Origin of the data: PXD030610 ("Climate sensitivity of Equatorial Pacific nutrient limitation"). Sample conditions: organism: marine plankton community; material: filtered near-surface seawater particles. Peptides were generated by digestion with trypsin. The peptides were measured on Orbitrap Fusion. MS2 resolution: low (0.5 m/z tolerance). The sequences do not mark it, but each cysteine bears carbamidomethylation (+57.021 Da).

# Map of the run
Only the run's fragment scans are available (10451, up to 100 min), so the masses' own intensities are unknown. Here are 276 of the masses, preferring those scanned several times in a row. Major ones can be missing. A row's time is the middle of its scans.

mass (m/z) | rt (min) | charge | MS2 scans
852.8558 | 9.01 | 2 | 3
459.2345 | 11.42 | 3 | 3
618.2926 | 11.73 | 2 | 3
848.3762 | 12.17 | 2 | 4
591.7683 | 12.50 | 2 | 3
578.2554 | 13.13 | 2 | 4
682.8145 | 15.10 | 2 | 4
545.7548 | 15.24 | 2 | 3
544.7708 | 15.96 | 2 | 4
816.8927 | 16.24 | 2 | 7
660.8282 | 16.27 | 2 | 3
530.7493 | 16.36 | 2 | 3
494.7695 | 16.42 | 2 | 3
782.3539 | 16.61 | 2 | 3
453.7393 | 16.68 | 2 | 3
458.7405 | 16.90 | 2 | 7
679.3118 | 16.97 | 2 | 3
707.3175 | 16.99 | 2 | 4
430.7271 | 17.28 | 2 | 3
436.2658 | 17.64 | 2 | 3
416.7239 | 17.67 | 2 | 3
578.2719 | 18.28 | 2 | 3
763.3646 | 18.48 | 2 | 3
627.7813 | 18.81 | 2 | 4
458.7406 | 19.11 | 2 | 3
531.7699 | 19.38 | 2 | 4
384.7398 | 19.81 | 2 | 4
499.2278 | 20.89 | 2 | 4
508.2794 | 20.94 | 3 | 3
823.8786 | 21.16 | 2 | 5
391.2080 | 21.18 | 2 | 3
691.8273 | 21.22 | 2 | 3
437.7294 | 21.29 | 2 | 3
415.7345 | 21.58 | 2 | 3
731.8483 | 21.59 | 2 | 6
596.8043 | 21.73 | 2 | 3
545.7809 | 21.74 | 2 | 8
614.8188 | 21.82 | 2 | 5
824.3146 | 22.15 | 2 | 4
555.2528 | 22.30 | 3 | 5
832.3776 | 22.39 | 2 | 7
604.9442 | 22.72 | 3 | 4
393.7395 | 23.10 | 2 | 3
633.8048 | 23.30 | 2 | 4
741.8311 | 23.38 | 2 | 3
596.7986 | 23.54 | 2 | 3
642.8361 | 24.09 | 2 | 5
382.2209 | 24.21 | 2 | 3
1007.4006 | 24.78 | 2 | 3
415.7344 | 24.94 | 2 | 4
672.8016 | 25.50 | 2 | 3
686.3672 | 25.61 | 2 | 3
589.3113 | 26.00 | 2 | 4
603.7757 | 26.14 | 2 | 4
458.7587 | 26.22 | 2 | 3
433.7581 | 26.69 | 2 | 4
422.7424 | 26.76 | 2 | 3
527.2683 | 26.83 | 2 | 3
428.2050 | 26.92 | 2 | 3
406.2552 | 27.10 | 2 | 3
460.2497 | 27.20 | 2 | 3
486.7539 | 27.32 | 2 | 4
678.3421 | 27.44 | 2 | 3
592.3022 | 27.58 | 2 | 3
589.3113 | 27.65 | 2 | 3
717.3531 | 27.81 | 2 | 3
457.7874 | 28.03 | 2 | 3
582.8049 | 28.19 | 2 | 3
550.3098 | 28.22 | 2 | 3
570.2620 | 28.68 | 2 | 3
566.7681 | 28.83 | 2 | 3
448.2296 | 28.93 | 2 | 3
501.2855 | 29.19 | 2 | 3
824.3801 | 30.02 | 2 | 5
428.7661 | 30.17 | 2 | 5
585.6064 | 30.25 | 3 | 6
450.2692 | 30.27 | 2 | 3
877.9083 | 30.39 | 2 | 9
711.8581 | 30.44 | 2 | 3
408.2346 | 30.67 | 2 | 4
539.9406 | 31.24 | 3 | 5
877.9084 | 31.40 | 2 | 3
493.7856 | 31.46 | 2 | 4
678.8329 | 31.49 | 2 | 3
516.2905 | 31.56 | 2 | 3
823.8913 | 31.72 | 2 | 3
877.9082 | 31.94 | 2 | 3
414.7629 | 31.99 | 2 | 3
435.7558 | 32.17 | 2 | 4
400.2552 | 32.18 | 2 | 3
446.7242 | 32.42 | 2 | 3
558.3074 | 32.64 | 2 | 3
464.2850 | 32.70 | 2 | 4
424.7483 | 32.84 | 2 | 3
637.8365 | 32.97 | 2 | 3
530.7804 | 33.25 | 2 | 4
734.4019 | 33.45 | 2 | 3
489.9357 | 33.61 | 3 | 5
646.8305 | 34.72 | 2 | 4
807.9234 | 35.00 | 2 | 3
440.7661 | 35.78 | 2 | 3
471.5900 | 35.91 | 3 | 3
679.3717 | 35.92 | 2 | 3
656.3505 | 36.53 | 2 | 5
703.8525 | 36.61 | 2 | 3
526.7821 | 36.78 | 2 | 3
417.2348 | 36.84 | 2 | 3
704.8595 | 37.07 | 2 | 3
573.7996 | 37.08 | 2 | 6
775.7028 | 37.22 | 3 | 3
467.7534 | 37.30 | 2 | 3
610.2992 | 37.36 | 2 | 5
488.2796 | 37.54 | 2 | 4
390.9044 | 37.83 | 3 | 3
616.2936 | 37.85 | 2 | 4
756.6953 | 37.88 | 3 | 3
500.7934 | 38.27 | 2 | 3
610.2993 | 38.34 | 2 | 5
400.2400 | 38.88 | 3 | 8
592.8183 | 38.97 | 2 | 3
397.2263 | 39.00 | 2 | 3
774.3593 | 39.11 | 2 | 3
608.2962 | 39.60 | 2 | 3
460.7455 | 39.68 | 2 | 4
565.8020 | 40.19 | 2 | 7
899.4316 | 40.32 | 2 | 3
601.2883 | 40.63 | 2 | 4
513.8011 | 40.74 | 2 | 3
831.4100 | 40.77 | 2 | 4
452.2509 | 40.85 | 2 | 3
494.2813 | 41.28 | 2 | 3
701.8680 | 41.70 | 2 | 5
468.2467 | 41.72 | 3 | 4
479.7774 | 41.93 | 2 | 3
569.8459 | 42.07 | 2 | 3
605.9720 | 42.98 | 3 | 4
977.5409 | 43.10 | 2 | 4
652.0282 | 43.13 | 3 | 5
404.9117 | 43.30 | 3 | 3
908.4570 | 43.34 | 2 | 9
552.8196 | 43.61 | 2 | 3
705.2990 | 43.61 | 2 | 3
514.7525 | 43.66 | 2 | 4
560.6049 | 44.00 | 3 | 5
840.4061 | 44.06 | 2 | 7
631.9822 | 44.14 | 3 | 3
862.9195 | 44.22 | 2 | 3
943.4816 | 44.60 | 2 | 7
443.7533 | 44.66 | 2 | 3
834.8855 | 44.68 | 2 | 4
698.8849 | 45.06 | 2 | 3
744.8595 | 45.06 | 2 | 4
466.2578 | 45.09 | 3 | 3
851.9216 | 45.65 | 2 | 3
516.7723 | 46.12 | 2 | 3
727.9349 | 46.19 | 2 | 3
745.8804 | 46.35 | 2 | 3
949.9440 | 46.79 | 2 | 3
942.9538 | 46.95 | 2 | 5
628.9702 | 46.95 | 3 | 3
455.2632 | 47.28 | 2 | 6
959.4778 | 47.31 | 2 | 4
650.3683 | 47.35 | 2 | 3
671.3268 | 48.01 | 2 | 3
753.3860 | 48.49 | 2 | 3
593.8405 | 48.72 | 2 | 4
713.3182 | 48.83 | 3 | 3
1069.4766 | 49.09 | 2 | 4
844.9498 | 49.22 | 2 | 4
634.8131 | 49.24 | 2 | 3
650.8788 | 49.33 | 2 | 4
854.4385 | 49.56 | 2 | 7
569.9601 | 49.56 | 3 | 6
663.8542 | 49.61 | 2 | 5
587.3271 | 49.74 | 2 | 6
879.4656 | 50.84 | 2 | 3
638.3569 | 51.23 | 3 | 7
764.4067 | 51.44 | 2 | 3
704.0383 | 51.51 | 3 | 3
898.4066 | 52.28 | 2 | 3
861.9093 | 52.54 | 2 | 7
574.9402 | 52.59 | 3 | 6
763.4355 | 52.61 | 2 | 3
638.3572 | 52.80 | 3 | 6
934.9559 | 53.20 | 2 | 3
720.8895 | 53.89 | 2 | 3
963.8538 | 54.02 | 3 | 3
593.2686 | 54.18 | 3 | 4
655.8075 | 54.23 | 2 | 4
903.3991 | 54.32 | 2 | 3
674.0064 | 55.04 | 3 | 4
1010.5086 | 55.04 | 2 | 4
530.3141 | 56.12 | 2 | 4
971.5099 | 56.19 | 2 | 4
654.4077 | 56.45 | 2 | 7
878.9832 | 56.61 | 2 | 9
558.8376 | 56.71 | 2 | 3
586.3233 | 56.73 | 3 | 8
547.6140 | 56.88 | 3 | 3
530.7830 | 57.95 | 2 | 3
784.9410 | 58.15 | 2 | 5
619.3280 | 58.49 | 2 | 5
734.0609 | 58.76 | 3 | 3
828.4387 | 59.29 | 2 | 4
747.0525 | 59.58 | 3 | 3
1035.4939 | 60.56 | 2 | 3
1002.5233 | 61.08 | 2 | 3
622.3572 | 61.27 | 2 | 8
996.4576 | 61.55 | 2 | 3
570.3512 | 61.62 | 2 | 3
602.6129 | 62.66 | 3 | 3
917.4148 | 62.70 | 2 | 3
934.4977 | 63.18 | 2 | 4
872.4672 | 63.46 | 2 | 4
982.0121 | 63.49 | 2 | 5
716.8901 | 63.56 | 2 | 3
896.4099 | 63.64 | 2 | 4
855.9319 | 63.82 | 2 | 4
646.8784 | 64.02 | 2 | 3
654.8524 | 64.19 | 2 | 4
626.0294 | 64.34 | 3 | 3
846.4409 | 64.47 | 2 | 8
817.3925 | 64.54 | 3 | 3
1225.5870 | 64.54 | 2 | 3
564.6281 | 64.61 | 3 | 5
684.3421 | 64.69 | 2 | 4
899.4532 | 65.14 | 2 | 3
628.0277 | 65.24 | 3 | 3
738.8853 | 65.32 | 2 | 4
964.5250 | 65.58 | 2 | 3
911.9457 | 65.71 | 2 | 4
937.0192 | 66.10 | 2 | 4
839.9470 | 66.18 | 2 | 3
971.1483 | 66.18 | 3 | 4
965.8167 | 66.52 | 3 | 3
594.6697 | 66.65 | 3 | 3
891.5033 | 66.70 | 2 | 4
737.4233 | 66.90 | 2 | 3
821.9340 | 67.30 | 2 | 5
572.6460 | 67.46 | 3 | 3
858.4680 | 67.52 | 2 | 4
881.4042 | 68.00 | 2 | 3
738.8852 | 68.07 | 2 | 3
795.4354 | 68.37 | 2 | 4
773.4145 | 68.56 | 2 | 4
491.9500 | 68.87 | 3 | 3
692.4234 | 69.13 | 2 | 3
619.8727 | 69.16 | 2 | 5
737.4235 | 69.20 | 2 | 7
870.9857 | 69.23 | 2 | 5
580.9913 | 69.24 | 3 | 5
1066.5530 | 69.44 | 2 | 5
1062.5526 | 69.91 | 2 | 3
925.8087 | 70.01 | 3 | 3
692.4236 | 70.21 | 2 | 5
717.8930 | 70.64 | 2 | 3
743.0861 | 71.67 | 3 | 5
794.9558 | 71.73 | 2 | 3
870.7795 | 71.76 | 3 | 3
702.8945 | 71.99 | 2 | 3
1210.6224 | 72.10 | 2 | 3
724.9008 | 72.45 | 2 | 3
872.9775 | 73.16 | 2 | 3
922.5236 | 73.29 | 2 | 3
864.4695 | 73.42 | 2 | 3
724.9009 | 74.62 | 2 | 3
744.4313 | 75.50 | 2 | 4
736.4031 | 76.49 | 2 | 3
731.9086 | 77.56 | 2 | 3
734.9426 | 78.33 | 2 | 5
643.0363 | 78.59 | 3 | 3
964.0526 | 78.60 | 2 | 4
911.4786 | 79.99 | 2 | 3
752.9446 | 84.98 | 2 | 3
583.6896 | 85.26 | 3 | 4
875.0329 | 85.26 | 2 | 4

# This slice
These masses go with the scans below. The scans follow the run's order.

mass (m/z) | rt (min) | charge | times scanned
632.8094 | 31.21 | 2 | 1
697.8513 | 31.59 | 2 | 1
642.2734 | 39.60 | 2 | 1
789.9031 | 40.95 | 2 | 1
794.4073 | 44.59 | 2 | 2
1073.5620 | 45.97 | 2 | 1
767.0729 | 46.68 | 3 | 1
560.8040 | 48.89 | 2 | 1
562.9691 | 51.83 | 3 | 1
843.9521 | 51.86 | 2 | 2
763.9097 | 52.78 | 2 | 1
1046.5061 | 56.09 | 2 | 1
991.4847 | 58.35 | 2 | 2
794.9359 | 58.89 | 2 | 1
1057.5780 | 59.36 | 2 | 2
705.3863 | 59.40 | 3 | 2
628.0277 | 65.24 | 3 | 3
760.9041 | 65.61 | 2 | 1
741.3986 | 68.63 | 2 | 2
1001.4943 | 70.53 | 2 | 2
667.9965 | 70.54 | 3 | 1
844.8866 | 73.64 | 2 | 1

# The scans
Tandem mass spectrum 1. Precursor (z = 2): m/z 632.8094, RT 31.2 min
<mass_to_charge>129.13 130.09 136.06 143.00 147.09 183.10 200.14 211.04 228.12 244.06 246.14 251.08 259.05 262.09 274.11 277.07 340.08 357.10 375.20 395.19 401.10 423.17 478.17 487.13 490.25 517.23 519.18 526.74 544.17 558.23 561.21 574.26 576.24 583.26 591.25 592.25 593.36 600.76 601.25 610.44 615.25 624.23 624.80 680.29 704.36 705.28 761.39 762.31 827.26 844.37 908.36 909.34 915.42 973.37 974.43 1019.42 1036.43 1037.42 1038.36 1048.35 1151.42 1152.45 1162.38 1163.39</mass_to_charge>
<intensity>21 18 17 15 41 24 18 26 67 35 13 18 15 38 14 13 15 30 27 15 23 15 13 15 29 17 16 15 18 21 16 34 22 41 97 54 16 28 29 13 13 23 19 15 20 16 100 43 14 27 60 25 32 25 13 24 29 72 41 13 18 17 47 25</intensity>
Suggested sequence: LNEM(ox)GITDIDK
Assignment confidence: 0.99
Annotated peaks: y1-H2O at 129.13, y1 at 147.09, a2 at 200.14, b2-NH3 at 211.04, b2 at 228.12, y2-H2O at 244.06, y2 at 262.09, b3-NH3 at 340.08, b3 at 357.10, y3 at 375.20, b4-NH3 at 487.13, y4 at 490.25, y9++ at 519.18, b5-NH3 at 544.17, b5 at 561.21, y5-NH3 at 574.26, y10++ at 576.24, y5 at 591.25, y6 at 704.36, y7 at 761.39, y7 isotope at 762.31, y8 at 908.36, y8 isotope at 909.34, y9-H2O at 1019.42, y9 at 1037.42, y9 isotope at 1038.36, y10 at 1151.42

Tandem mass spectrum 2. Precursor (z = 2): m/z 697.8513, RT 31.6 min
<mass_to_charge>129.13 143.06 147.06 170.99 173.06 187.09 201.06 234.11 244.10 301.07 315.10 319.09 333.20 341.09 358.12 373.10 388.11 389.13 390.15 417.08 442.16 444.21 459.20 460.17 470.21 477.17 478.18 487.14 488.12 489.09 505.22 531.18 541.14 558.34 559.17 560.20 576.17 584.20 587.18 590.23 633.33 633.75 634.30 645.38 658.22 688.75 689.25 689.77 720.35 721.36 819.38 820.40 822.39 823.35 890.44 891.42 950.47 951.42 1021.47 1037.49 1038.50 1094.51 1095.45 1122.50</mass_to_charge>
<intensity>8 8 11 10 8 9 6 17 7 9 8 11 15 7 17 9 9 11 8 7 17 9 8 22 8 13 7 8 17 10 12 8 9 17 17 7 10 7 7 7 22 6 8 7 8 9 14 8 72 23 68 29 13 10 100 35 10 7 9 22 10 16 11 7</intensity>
Suggested sequence: ADNGFAVSSNVVSK
Assignment confidence: 0.99
Annotated peaks: y1-H2O at 129.13, y1 at 147.06, b2 at 187.09, y2 at 234.11, b3 at 301.07, y3-H2O at 315.10, y3 at 333.20, b4-NH3 at 341.09, b4 at 358.12, a5 at 477.17, b5-H2O at 487.14, b5-NH3 at 488.12, b5 at 505.22, b6-H2O at 558.34, b6-NH3 at 559.17, b6-NH3 isotope at 560.20, b6 at 576.17, y6 at 633.33, b7-NH3 at 658.22, precursor-H2O++ at 688.75, y7 at 720.35, y7 isotope at 721.36, y8 at 819.38, y8 isotope at 820.40, y9 at 890.44, y9 isotope at 891.42, y10 at 1037.49, y10 isotope at 1038.50, y11 at 1094.51, y11 isotope at 1095.45

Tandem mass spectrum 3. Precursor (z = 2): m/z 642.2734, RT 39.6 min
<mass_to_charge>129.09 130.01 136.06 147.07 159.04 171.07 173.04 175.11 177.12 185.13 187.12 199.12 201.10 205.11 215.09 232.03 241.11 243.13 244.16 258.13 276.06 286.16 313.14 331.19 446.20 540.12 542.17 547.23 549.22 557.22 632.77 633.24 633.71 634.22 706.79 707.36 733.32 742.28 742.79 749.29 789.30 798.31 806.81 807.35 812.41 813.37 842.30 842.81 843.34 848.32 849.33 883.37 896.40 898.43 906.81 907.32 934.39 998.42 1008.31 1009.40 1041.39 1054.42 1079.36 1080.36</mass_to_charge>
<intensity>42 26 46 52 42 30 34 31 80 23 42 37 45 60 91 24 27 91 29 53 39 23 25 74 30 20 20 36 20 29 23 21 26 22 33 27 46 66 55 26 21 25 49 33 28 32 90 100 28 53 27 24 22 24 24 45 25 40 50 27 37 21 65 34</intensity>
Suggested sequence: GFACDWTDPSK
Assignment confidence: 0.99
Annotated peaks: y1-H2O at 129.09, y1 at 147.07, imm W at 159.04, a2 at 177.12, b2-H2O at 187.12, b2 at 205.11, b3-H2O at 258.13, b3 at 276.06, y3-H2O at 313.14, y3 at 331.19, y4 at 446.20, y9++ at 540.12, y5 at 547.23, precursor-H2O++ at 633.24, y6 at 733.32, y7 at 848.32, y7 isotope at 849.33, y8 at 1008.31, y8 isotope at 1009.40, y9 at 1079.36, y9 isotope at 1080.36

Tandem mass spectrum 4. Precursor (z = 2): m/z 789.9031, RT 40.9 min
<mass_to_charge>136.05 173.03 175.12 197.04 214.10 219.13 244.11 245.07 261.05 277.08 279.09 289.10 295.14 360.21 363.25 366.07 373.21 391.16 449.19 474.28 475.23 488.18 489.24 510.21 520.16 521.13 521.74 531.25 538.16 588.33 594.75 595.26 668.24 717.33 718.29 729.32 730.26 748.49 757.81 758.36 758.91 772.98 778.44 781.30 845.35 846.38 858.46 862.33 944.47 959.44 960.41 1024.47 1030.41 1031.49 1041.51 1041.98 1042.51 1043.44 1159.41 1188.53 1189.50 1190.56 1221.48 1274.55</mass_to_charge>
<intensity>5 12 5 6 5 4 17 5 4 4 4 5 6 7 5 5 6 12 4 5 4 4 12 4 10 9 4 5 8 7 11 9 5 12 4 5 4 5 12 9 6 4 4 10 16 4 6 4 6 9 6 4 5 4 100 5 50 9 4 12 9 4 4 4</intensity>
Suggested sequence: TAAFM(ox)PVQEVSINR
Assignment confidence: 0.99
Annotated peaks: b2 at 173.03, y1 at 175.12, b3 at 244.11, y2 at 289.10, a4 at 363.25, b4-H2O at 373.21, b4 at 391.16, y4 at 489.24, a5 at 510.21, b5-H2O at 520.16, b5 at 538.16, y5 at 588.33, y10++ at 594.75, y6 at 717.33, y6 isotope at 718.29, y7 at 845.35, y7 isotope at 846.38, b8 at 862.33, y8 at 944.47, y9-NH3 at 1024.47, y9 at 1041.51, b11-H2O at 1159.41, y10 at 1188.53, y10 isotope at 1189.50

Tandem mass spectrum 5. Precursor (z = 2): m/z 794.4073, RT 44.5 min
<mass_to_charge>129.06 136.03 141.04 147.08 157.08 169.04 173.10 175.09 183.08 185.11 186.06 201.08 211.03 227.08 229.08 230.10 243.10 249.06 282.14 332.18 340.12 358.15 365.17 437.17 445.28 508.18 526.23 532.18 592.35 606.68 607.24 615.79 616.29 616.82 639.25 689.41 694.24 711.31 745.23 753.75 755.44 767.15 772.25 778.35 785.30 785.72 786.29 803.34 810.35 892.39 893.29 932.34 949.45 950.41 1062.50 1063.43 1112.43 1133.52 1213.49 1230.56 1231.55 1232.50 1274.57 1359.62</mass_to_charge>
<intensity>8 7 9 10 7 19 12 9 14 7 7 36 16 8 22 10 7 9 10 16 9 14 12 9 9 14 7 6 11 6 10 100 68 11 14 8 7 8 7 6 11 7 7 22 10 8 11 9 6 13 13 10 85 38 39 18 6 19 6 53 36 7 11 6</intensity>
Suggested sequence: EVEPALGNGEFLGQK
Assignment confidence: 0.99
Annotated peaks: y1-H2O at 129.06, y1 at 147.08, a2 at 201.08, b2-H2O at 211.03, b2 at 229.08, y3 at 332.18, b3-H2O at 340.12, b3 at 358.15, b4-H2O at 437.17, y4 at 445.28, b5-H2O at 508.18, b5 at 526.23, y10++ at 532.18, y5 at 592.35, y12-H2O++ at 606.68, y12++ at 615.79, b6 at 639.25, y7 at 778.35, precursor-H2O++ at 785.30, b8 at 810.35, y8 at 892.39, y9-NH3 at 932.34, y9 at 949.45, y9 isotope at 950.41, y10 at 1062.50, y10 isotope at 1063.43, y11 at 1133.52, y12-NH3 at 1213.49, y12 at 1230.56, y12 isotope at 1231.55, y13 at 1359.62

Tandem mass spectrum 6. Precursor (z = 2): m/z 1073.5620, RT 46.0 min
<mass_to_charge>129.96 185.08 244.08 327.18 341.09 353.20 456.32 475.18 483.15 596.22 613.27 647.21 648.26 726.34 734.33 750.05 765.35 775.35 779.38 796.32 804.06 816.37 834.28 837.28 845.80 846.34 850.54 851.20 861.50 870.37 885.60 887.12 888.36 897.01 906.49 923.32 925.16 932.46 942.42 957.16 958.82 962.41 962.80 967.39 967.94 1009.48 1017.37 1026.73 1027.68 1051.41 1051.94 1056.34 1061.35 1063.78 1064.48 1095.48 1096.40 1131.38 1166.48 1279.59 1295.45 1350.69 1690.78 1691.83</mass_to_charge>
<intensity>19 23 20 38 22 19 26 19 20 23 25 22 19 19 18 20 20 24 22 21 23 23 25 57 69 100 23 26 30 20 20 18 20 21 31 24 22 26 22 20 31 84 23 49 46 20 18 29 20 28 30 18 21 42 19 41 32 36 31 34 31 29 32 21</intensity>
Suggested sequence: IVNEPTAAALAYGLDKENEK
Assignment confidence: 0.99
Annotated peaks: y1-NH3 at 129.96, a2 at 185.08, b3 at 327.18, b4 at 456.32, y5 at 647.21, b8-NH3 at 779.38, b8 at 796.32, y16++ at 846.34, b9-NH3 at 850.54, y8 at 932.46, b10-H2O at 962.41, y18++ at 967.39, b11 at 1051.41, precursor-H2O++ at 1064.48, y9 at 1095.48, y9 isotope at 1096.40, y10 at 1166.48, y11 at 1279.59, y12 at 1350.69, y16 at 1690.78, y16 isotope at 1691.83

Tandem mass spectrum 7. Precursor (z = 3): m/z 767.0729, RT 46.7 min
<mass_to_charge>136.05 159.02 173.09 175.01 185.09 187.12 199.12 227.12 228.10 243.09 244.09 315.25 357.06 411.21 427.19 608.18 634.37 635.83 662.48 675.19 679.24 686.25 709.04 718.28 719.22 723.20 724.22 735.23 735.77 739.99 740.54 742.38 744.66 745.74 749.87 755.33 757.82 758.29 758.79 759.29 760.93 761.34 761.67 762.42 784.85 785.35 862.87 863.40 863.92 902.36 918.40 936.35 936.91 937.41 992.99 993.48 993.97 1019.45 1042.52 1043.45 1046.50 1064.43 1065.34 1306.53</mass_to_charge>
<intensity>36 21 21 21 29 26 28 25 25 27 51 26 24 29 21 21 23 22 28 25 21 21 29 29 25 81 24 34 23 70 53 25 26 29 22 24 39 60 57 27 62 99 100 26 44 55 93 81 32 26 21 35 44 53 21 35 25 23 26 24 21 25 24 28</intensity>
Suggested sequence: QSVIM(ox)GVSSGIGRPEVEAELPK
Assignment confidence: 0.90
Annotated peaks: b2-NH3 at 199.12, y2-NH3 at 227.12, y2 at 244.09, b3 at 315.25, y3 at 357.06, b4-NH3 at 411.21, b13-H2O++ at 635.83, y19+++ at 662.48, y6 at 686.25, b15++ at 758.29, precursor-H2O+++ at 761.34, y15++ at 784.85, y7 at 785.35, y17++ at 862.87, y18++ at 936.91, y19++ at 993.48, y20++ at 1042.52

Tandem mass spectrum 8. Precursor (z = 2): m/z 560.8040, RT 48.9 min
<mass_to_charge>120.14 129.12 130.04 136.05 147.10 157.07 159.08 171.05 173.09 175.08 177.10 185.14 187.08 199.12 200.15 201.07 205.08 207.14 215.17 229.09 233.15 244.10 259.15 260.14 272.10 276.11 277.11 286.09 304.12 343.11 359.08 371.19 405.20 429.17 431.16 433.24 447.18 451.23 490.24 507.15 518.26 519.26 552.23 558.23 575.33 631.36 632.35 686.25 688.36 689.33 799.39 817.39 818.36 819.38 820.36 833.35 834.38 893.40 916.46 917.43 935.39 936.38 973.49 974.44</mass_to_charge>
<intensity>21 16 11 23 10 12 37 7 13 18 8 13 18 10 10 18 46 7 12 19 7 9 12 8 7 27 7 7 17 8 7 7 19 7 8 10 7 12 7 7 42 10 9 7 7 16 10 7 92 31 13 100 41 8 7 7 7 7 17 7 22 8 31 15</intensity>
Suggested sequence: FGVEGIIETR
Assignment confidence: 0.99
Annotated peaks: y1-H2O at 157.07, y1 at 175.08, a2 at 177.10, b2-H2O at 187.08, b2 at 205.08, y2-NH3 at 259.15, y2 or a3 at 276.11, b3-H2O at 286.09, b3 at 304.12, y3 at 405.20, b4 at 433.24, b5 at 490.24, y4 at 518.26, y4 isotope at 519.26, a6 at 575.33, y5 at 631.36, y6 at 688.36, y6 isotope at 689.33, y7-H2O at 799.39, y7 at 817.39, y7 isotope at 818.36, y8 at 916.46, y8 isotope at 917.43, y9 at 973.49, y9 isotope at 974.44

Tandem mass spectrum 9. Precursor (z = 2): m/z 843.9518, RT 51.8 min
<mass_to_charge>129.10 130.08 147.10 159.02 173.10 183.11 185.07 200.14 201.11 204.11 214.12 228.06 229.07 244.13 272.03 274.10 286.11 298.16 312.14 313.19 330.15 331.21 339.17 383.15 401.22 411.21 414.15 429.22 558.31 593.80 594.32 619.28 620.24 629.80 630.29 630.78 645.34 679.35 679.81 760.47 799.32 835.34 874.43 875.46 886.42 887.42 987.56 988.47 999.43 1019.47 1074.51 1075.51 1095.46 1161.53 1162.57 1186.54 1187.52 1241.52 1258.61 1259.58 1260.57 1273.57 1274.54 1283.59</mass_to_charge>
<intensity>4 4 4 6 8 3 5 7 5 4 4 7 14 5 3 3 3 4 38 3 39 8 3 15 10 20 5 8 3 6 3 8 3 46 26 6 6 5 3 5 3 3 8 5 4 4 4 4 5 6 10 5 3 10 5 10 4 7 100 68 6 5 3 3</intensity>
Suggested sequence: IDTVPSSLNDSLNALK
Assignment confidence: 0.99
Annotated peaks: y1-H2O at 129.10, y1-NH3 at 130.08, y1 at 147.10, b2 at 229.07, b3-H2O at 312.14, b3 at 330.15, y3 at 331.21, a4 at 401.22, b4-H2O at 411.21, b4 at 429.22, y5 at 558.31, y12++ at 629.80, y6 at 645.34, y13++ at 679.35, y7 at 760.47, y8 at 874.43, y8 isotope at 875.46, y9 at 987.56, y10 at 1074.51, y10 isotope at 1075.51, y11 at 1161.53, y11 isotope at 1162.57, y12-NH3 at 1241.52, y12 at 1258.61, y12 isotope at 1259.58

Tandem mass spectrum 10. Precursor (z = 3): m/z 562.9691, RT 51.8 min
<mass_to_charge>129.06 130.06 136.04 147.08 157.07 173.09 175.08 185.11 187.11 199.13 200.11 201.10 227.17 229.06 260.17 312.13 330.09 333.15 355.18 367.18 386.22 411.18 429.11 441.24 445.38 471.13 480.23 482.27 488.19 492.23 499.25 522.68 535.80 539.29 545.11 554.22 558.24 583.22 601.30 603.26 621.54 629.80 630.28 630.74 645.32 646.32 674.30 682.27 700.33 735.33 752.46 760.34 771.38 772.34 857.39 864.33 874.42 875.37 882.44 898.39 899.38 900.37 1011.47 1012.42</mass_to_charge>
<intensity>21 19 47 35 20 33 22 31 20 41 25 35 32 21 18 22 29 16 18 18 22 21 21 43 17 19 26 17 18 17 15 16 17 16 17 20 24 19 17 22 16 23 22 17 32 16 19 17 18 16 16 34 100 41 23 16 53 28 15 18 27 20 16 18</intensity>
Same neutral mass as scan 9, in a different charge state and at about the same time. Recurring here: that scan's b2, b3, y1, y5, y6, y7, y8 and y12++.
Suggested sequence: IDTVPSSLNDSLNALK
Assignment confidence: 0.99
Annotated peaks: y1-H2O at 129.06, y1 at 147.08, a2 at 201.10, b2 at 229.06, y2 at 260.17, b3-H2O at 312.13, b3 at 330.09, b4-H2O at 411.18, y5 at 558.24, y12++ at 629.80, y6 at 645.32, y6 isotope at 646.32, b7-H2O at 682.27, b7 at 700.33, y7 at 760.34, b15++ at 771.38, y8-NH3 at 857.39, y8 at 874.42, y8 isotope at 875.37

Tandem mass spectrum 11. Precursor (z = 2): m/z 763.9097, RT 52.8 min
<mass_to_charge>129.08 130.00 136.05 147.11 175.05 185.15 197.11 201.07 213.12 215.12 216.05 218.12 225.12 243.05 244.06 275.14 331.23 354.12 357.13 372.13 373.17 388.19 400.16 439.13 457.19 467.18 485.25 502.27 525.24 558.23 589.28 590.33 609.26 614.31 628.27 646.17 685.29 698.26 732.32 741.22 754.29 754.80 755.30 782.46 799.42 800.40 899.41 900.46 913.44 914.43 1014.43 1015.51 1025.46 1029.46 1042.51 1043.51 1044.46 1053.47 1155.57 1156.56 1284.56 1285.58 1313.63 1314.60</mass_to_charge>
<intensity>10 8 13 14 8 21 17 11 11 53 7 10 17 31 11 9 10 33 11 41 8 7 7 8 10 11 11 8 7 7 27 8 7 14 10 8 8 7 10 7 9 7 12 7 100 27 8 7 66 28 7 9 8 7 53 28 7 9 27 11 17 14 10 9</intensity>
Suggested sequence: EIEIENPISNLGAK
Assignment confidence: 0.99
Annotated peaks: y1-H2O at 129.08, y1 at 147.11, y2-NH3 at 201.07, a2 at 215.12, y2 at 218.12, b2-H2O at 225.12, b2 at 243.05, y3 at 275.14, b3-H2O at 354.12, b3 at 372.13, b3 isotope at 373.17, y4 at 388.19, y8++ at 400.16, a4 or y9++ at 457.19, b4-H2O at 467.18, b4 at 485.25, y5 at 502.27, y6 at 589.28, y6 isotope at 590.33, b5 at 614.31, y7-NH3 at 685.29, precursor-H2O++ at 754.80, y8-NH3 at 782.46, y8 at 799.42, y8 isotope at 800.40, y9 at 913.44, y9 isotope at 914.43, y10 at 1042.51, y10 isotope at 1043.51, y11 at 1155.57, y11 isotope at 1156.56, y12 at 1284.56, y12 isotope at 1285.58

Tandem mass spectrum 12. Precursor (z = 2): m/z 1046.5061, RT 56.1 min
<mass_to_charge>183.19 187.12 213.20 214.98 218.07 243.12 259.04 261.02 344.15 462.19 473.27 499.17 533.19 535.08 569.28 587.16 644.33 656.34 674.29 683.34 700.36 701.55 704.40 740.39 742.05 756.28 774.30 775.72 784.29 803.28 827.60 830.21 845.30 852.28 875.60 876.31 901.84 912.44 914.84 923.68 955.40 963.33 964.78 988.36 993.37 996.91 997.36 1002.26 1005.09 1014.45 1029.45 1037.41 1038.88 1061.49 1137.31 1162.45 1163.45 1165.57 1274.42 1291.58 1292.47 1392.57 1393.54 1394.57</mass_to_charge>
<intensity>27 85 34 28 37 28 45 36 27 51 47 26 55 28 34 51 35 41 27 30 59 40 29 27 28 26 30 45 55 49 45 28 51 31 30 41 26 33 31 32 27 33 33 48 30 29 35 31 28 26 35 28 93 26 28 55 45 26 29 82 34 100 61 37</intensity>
Suggested sequence: no confident match

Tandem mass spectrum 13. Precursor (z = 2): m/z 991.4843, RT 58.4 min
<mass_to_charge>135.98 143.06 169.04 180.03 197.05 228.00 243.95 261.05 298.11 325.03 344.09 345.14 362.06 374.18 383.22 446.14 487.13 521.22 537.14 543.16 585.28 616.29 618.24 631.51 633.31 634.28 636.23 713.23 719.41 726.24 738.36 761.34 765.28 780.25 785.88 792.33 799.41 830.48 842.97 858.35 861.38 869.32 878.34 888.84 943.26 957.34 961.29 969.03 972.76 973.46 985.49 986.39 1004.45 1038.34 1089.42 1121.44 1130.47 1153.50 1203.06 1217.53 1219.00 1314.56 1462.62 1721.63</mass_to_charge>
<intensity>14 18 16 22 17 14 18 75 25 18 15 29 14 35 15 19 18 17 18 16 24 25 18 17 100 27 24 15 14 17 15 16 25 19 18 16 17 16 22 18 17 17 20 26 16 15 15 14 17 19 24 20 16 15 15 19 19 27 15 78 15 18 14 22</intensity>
Suggested sequence: IM(ox)LFDEPTSALDPEM(ox)IK
Assignment confidence: 0.90
Annotated peaks: b2 at 261.05, b3 at 374.18, b4 at 521.22, y5-NH3 at 616.29, b5-H2O at 618.24, y5 at 633.31, y5 isotope at 634.28, b5 at 636.23, b6 at 765.28, y7 at 861.38, b10 at 1121.44, y11 at 1217.53, y15 at 1721.63

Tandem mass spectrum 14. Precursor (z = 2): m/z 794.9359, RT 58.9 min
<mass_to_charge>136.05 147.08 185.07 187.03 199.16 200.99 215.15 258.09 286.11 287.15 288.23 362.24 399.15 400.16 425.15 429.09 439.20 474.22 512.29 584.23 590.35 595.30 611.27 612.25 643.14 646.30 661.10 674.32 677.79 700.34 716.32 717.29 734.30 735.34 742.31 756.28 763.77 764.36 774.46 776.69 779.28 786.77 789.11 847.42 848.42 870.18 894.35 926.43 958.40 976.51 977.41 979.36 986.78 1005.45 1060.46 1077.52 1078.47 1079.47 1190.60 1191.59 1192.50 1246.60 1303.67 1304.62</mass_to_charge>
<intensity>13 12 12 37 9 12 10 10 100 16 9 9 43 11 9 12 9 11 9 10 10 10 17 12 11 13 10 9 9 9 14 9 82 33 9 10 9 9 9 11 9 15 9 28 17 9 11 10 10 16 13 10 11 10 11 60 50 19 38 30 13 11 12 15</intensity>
Suggested sequence: DAVIITELPFQTNK
Assignment confidence: 0.99
Annotated peaks: y1 at 147.08, b2 at 187.03, a3 at 258.09, b3 at 286.11, y3 at 362.24, b4 at 399.15, b4 isotope at 400.16, b5 at 512.29, b6-H2O at 595.30, y6-H2O at 716.32, y6 at 734.30, y6 isotope at 735.34, b7 at 742.31, y7 at 847.42, y7 isotope at 848.42, y8 at 976.51, y9-NH3 at 1060.46, y9 at 1077.52, y9 isotope at 1078.47, y10 at 1190.60, y10 isotope at 1191.59, y11 at 1303.67

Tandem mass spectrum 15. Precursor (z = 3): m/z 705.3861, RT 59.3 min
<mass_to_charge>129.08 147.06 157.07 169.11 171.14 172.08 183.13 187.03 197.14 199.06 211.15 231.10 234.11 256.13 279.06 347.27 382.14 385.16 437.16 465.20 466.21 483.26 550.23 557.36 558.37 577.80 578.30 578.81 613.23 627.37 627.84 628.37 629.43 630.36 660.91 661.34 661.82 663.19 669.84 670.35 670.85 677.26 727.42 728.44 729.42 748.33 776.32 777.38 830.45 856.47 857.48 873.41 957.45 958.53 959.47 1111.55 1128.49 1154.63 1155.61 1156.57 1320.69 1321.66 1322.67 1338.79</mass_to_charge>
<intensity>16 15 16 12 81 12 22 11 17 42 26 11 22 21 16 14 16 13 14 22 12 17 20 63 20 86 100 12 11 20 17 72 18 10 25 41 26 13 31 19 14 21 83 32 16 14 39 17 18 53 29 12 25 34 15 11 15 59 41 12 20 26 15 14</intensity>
Suggested sequence: VVGEDYLPLGNTEVAPIISK
Assignment confidence: 0.99
Annotated peaks: y1-H2O at 129.08, y1 at 147.06, a2 at 171.14, b2 at 199.06, y2 at 234.11, b3 at 256.13, y3 at 347.27, b4 at 385.16, y5 at 557.36, y5 isotope at 558.37, y6 at 628.37, y6 isotope at 629.43, y13-H2O++ at 660.91, b6 at 663.19, y13++ at 669.84, y7 at 727.42, y7 isotope at 728.44, a7 at 748.33, b7 at 776.32, b7 isotope at 777.38, y8 at 856.47, y8 isotope at 857.48, b8 at 873.41, y9 at 957.45, y18++ at 958.53, y11-NH3 at 1111.55, y11 at 1128.49, y13-H2O at 1320.69, y13-NH3 at 1321.66, y13-NH3 isotope at 1322.67, y13 at 1338.79

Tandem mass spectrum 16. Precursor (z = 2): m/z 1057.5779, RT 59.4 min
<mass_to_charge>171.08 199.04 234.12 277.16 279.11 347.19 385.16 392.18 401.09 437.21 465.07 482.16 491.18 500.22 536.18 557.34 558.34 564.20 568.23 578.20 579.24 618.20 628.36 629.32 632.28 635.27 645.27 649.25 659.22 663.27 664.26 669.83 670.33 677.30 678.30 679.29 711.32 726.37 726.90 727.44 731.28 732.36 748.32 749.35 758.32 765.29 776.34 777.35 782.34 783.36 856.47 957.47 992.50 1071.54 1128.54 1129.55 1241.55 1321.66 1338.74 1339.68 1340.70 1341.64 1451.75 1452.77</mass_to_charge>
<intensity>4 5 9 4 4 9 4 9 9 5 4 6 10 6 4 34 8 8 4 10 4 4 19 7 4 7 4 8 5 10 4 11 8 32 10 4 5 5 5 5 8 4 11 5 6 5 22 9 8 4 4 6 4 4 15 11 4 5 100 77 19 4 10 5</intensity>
The same neutral mass as scan 15, at another charge and at about the same time. Shared peaks include scan 15's y5, y6, y7, y8, y9, y11, y13 and y13++.
Suggested sequence: VVGEDYLPLGNTEVAPIISK
Assignment confidence: 0.99
Annotated peaks: a2 at 171.08, b2 at 199.04, y2 at 234.12, y3 at 347.19, b4 at 385.16, b5-H2O at 482.16, b5 at 500.22, y10++ at 536.18, y5 at 557.34, y5 isotope at 558.34, y6 at 628.36, y6 isotope at 629.32, a6 at 635.27, b6-H2O at 645.27, b6 at 663.27, b6 isotope at 664.26, y13++ at 669.83, y14++ at 726.37, y7 at 727.44, a7 at 748.32, b7-H2O at 758.32, b7 at 776.34, b7 isotope at 777.35, y8 at 856.47, y9 at 957.47, y10 at 1071.54, y11 at 1128.54, y11 isotope at 1129.55, b12-NH3 at 1241.55, y13-NH3 at 1321.66, y13 at 1338.74, y13 isotope at 1339.68, y14 at 1451.75, y14 isotope at 1452.77

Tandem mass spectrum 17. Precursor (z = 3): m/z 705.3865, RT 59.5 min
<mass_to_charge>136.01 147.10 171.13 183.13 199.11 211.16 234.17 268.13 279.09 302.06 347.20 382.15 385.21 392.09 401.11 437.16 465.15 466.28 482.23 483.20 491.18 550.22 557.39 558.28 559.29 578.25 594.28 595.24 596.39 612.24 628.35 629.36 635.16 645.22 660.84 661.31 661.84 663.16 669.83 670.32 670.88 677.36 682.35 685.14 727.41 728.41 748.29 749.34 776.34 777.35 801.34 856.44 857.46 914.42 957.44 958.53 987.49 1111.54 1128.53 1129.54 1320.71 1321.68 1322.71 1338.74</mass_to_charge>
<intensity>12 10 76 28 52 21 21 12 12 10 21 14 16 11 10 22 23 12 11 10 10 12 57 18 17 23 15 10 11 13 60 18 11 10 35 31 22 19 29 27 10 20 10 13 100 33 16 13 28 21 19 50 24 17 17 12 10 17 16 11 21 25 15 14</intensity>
Same precursor as scan 15 and at about the same time. The peaks in common include that scan's y5, y6, y7, y8, y9, y11, y13 and y13++.
Suggested sequence: VVGEDYLPLGNTEVAPIISK
Assignment confidence: 0.99
Annotated peaks: imm Y at 136.01, y1 at 147.10, a2 at 171.13, b2 at 199.11, y2 at 234.17, y3 at 347.20, b4 at 385.21, b5-H2O at 482.23, y5 at 557.39, y5 isotope at 558.28, y6 at 628.35, y6 isotope at 629.36, b6-H2O at 645.22, y13-H2O++ at 660.84, b6 at 663.16, y13++ at 669.83, y7 at 727.41, y7 isotope at 728.41, b7 at 776.34, y8 at 856.44, y8 isotope at 857.46, y9 at 957.44, y11-NH3 at 1111.54, y11 at 1128.53, y11 isotope at 1129.54, y13-H2O at 1320.71, y13-NH3 at 1321.68, y13-NH3 isotope at 1322.71, y13 at 1338.74

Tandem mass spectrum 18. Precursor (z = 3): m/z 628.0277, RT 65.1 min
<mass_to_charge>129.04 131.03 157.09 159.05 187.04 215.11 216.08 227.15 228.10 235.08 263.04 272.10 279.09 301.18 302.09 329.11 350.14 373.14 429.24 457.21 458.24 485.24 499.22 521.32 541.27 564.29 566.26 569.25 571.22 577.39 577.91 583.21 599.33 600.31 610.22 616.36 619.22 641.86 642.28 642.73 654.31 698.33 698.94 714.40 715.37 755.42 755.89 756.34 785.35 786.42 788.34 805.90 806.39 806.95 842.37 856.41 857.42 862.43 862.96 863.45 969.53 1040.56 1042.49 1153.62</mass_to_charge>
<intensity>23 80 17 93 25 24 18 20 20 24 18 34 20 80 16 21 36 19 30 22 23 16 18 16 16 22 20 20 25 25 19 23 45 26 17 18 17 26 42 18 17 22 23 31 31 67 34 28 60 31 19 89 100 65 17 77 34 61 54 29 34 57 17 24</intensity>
Suggested sequence: none found

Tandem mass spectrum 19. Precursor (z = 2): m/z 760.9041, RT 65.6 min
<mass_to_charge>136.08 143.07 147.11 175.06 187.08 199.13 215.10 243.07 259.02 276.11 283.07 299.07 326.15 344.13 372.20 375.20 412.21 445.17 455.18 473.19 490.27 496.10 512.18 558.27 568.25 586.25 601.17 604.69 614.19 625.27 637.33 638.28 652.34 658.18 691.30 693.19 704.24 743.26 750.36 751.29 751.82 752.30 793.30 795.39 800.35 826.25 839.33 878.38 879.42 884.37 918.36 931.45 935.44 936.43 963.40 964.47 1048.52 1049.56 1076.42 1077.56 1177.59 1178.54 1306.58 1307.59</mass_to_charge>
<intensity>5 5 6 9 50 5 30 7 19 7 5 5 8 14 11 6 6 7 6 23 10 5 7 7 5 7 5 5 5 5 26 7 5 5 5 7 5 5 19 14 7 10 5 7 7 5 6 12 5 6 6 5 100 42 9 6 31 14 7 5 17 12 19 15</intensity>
Suggested sequence: TLEEIGQIFDVTR
Assignment confidence: 0.99
Annotated peaks: y1 at 175.06, a2 at 187.08, b2 at 215.10, y2-NH3 at 259.02, y2 at 276.11, b3-H2O at 326.15, b3 at 344.13, y3 at 375.20, a4 at 445.17, b4-H2O at 455.18, b4 at 473.19, y4 at 490.27, a5 at 558.27, b5-H2O at 568.25, b5 at 586.25, b6-H2O at 625.27, y5 at 637.33, y5 isotope at 638.28, y6 at 750.36, precursor-H2O++ at 751.82, y7 at 878.38, y7 isotope at 879.42, b8 at 884.37, y8-NH3 at 918.36, y8 at 935.44, y8 isotope at 936.43, y9 at 1048.52, y9 isotope at 1049.56, y10 at 1177.59, y10 isotope at 1178.54, y11 at 1306.58, y11 isotope at 1307.59

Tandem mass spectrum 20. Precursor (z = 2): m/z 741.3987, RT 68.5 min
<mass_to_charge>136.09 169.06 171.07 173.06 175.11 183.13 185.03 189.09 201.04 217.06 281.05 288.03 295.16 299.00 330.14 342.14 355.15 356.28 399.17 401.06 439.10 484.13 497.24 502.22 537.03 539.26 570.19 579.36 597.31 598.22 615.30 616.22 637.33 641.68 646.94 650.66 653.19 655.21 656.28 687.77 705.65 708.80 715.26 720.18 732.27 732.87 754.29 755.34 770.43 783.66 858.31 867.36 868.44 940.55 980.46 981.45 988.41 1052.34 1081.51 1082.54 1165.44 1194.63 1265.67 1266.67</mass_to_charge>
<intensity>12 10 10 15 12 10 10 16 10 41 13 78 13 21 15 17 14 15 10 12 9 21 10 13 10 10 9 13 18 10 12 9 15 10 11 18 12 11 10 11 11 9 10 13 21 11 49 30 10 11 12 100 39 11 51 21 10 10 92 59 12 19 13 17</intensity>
Suggested sequence: SEALTLITDYISR
Assignment confidence: 0.99
Annotated peaks: imm Y at 136.09, y1 at 175.11, a2 at 189.09, b2 at 217.06, b3 at 288.03, b4 at 401.06, b5-H2O at 484.13, b5 at 502.22, b6-H2O at 597.31, b6 at 615.30, y5 at 653.19, precursor-H2O++ at 732.27, y6 at 754.29, y6 isotope at 755.34, y7 at 867.36, y7 isotope at 868.44, y8 at 980.46, y8 isotope at 981.45, y9 at 1081.51, y9 isotope at 1082.54, y10 at 1194.63, y11 at 1265.67

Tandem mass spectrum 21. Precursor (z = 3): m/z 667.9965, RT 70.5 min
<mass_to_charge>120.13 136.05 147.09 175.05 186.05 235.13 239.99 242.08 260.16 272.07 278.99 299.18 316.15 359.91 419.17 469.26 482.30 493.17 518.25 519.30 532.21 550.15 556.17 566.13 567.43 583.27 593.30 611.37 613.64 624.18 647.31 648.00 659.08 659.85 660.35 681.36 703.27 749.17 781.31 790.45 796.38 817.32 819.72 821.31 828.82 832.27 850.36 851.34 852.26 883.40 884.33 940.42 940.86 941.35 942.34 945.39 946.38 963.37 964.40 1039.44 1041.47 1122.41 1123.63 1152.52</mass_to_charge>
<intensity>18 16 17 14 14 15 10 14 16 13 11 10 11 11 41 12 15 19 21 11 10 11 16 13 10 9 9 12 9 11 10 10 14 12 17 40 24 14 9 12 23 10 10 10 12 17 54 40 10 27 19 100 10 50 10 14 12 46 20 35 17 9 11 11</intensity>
Suggested sequence: SPAAGGDFFLVGSDYVFPR
Assignment confidence: 0.99
Annotated peaks: imm F at 120.13, imm Y at 136.05, y1 at 175.05, y2 at 272.07, a4 at 299.18, y3 at 419.17, b10++ at 482.30, y4 at 518.25, b11++ at 532.21, b7 at 556.17, y5 at 681.36, b8 at 703.27, y13++ at 781.31, y6 at 796.38, b9 at 850.36, y7 at 883.40, y7 isotope at 884.33, y8 at 940.42, b10-H2O at 945.39, b10 at 963.37, b10 isotope at 964.40, y9 at 1039.44, y10 at 1152.52

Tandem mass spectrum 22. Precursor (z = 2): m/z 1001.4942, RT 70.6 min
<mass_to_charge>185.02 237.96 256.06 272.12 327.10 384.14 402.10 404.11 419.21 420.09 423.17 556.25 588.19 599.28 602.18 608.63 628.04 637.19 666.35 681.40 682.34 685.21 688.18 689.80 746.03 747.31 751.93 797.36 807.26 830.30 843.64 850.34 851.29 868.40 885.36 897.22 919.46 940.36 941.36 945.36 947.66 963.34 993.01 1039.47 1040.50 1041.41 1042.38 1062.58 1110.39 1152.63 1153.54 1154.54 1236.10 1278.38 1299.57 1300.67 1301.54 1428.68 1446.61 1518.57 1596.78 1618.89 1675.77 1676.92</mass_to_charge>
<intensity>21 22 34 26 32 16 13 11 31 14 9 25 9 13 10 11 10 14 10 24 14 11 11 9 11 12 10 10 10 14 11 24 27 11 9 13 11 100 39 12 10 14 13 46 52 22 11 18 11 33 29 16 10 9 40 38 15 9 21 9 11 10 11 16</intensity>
Same neutral mass as scan 21, in a different charge state and at about the same time. Recurring here: scan 21's b9, b10, y2, y3, y5, y8, y9 and y10.
Suggested sequence: SPAAGGDFFLVGSDYVFPR
Assignment confidence: 0.99
Annotated peaks: b2 at 185.02, b3 at 256.06, y2 at 272.12, b4 at 327.10, b5 at 384.14, y3-NH3 at 402.10, y3 at 419.21, b6-H2O at 423.17, b7 at 556.25, y5 at 681.40, b8-H2O at 685.21, b9 at 850.34, y8 at 940.36, y8 isotope at 941.36, b10-H2O at 945.36, b10 at 963.34, y9 at 1039.47, b11 at 1062.58, y10 at 1152.63, y10 isotope at 1153.54, y11 at 1299.57, y11 isotope at 1300.67, y12-H2O at 1428.68, y12 at 1446.61, y14 at 1618.89, y15 at 1675.77

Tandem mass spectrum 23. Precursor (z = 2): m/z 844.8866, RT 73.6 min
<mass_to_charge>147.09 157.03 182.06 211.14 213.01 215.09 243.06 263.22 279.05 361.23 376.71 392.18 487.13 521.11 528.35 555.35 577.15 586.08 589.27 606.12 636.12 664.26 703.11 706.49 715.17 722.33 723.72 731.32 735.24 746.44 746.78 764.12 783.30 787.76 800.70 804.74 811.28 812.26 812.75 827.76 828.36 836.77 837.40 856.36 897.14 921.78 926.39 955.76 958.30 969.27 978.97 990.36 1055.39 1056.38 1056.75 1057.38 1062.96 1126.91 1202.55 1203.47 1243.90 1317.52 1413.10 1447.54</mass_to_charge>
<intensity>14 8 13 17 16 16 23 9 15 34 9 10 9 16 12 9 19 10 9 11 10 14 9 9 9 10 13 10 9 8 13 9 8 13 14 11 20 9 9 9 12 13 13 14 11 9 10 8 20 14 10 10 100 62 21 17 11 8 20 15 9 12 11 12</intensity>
Suggested sequence: LEEDFPFFSTDWR
Assignment confidence: 0.99
Annotated peaks: y1-H2O at 157.03, a2 at 215.09, b2 at 243.06, y2 at 361.23, b4 at 487.13, y8++ at 528.35, y4 at 577.15, a5 at 606.12, y5 at 664.26, y11++ at 723.72, b6 at 731.32, y6 at 811.28, y6 isotope at 812.26, y7 at 958.30, y8 at 1055.39, y8 isotope at 1056.38, y9 at 1202.55, y9 isotope at 1203.47, y10 at 1317.52

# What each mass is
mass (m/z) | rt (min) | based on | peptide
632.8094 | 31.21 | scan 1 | LNEM(ox)GITDIDK
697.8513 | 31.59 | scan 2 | ADNGFAVSSNVVSK
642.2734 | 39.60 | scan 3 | GFACDWTDPSK
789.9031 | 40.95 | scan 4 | TAAFM(ox)PVQEVSINR
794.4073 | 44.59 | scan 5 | EVEPALGNGEFLGQK
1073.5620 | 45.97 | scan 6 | IVNEPTAAALAYGLDKENEK
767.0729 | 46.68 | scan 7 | QSVIM(ox)GVSSGIGRPEVEAELPK
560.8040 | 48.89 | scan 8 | FGVEGIIETR
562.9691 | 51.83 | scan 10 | IDTVPSSLNDSLNALK
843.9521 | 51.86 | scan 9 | IDTVPSSLNDSLNALK
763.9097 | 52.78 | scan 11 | EIEIENPISNLGAK
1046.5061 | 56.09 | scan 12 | unknown
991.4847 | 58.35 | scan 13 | IM(ox)LFDEPTSALDPEM(ox)IK
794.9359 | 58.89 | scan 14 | DAVIITELPFQTNK
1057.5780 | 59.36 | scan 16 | VVGEDYLPLGNTEVAPIISK
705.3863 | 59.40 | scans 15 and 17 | VVGEDYLPLGNTEVAPIISK
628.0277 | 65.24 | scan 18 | unknown
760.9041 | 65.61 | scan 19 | TLEEIGQIFDVTR
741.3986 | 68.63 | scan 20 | SEALTLITDYISR
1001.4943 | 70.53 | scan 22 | SPAAGGDFFLVGSDYVFPR
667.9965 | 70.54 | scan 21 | SPAAGGDFFLVGSDYVFPR
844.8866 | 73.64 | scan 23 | LEEDFPFFSTDWR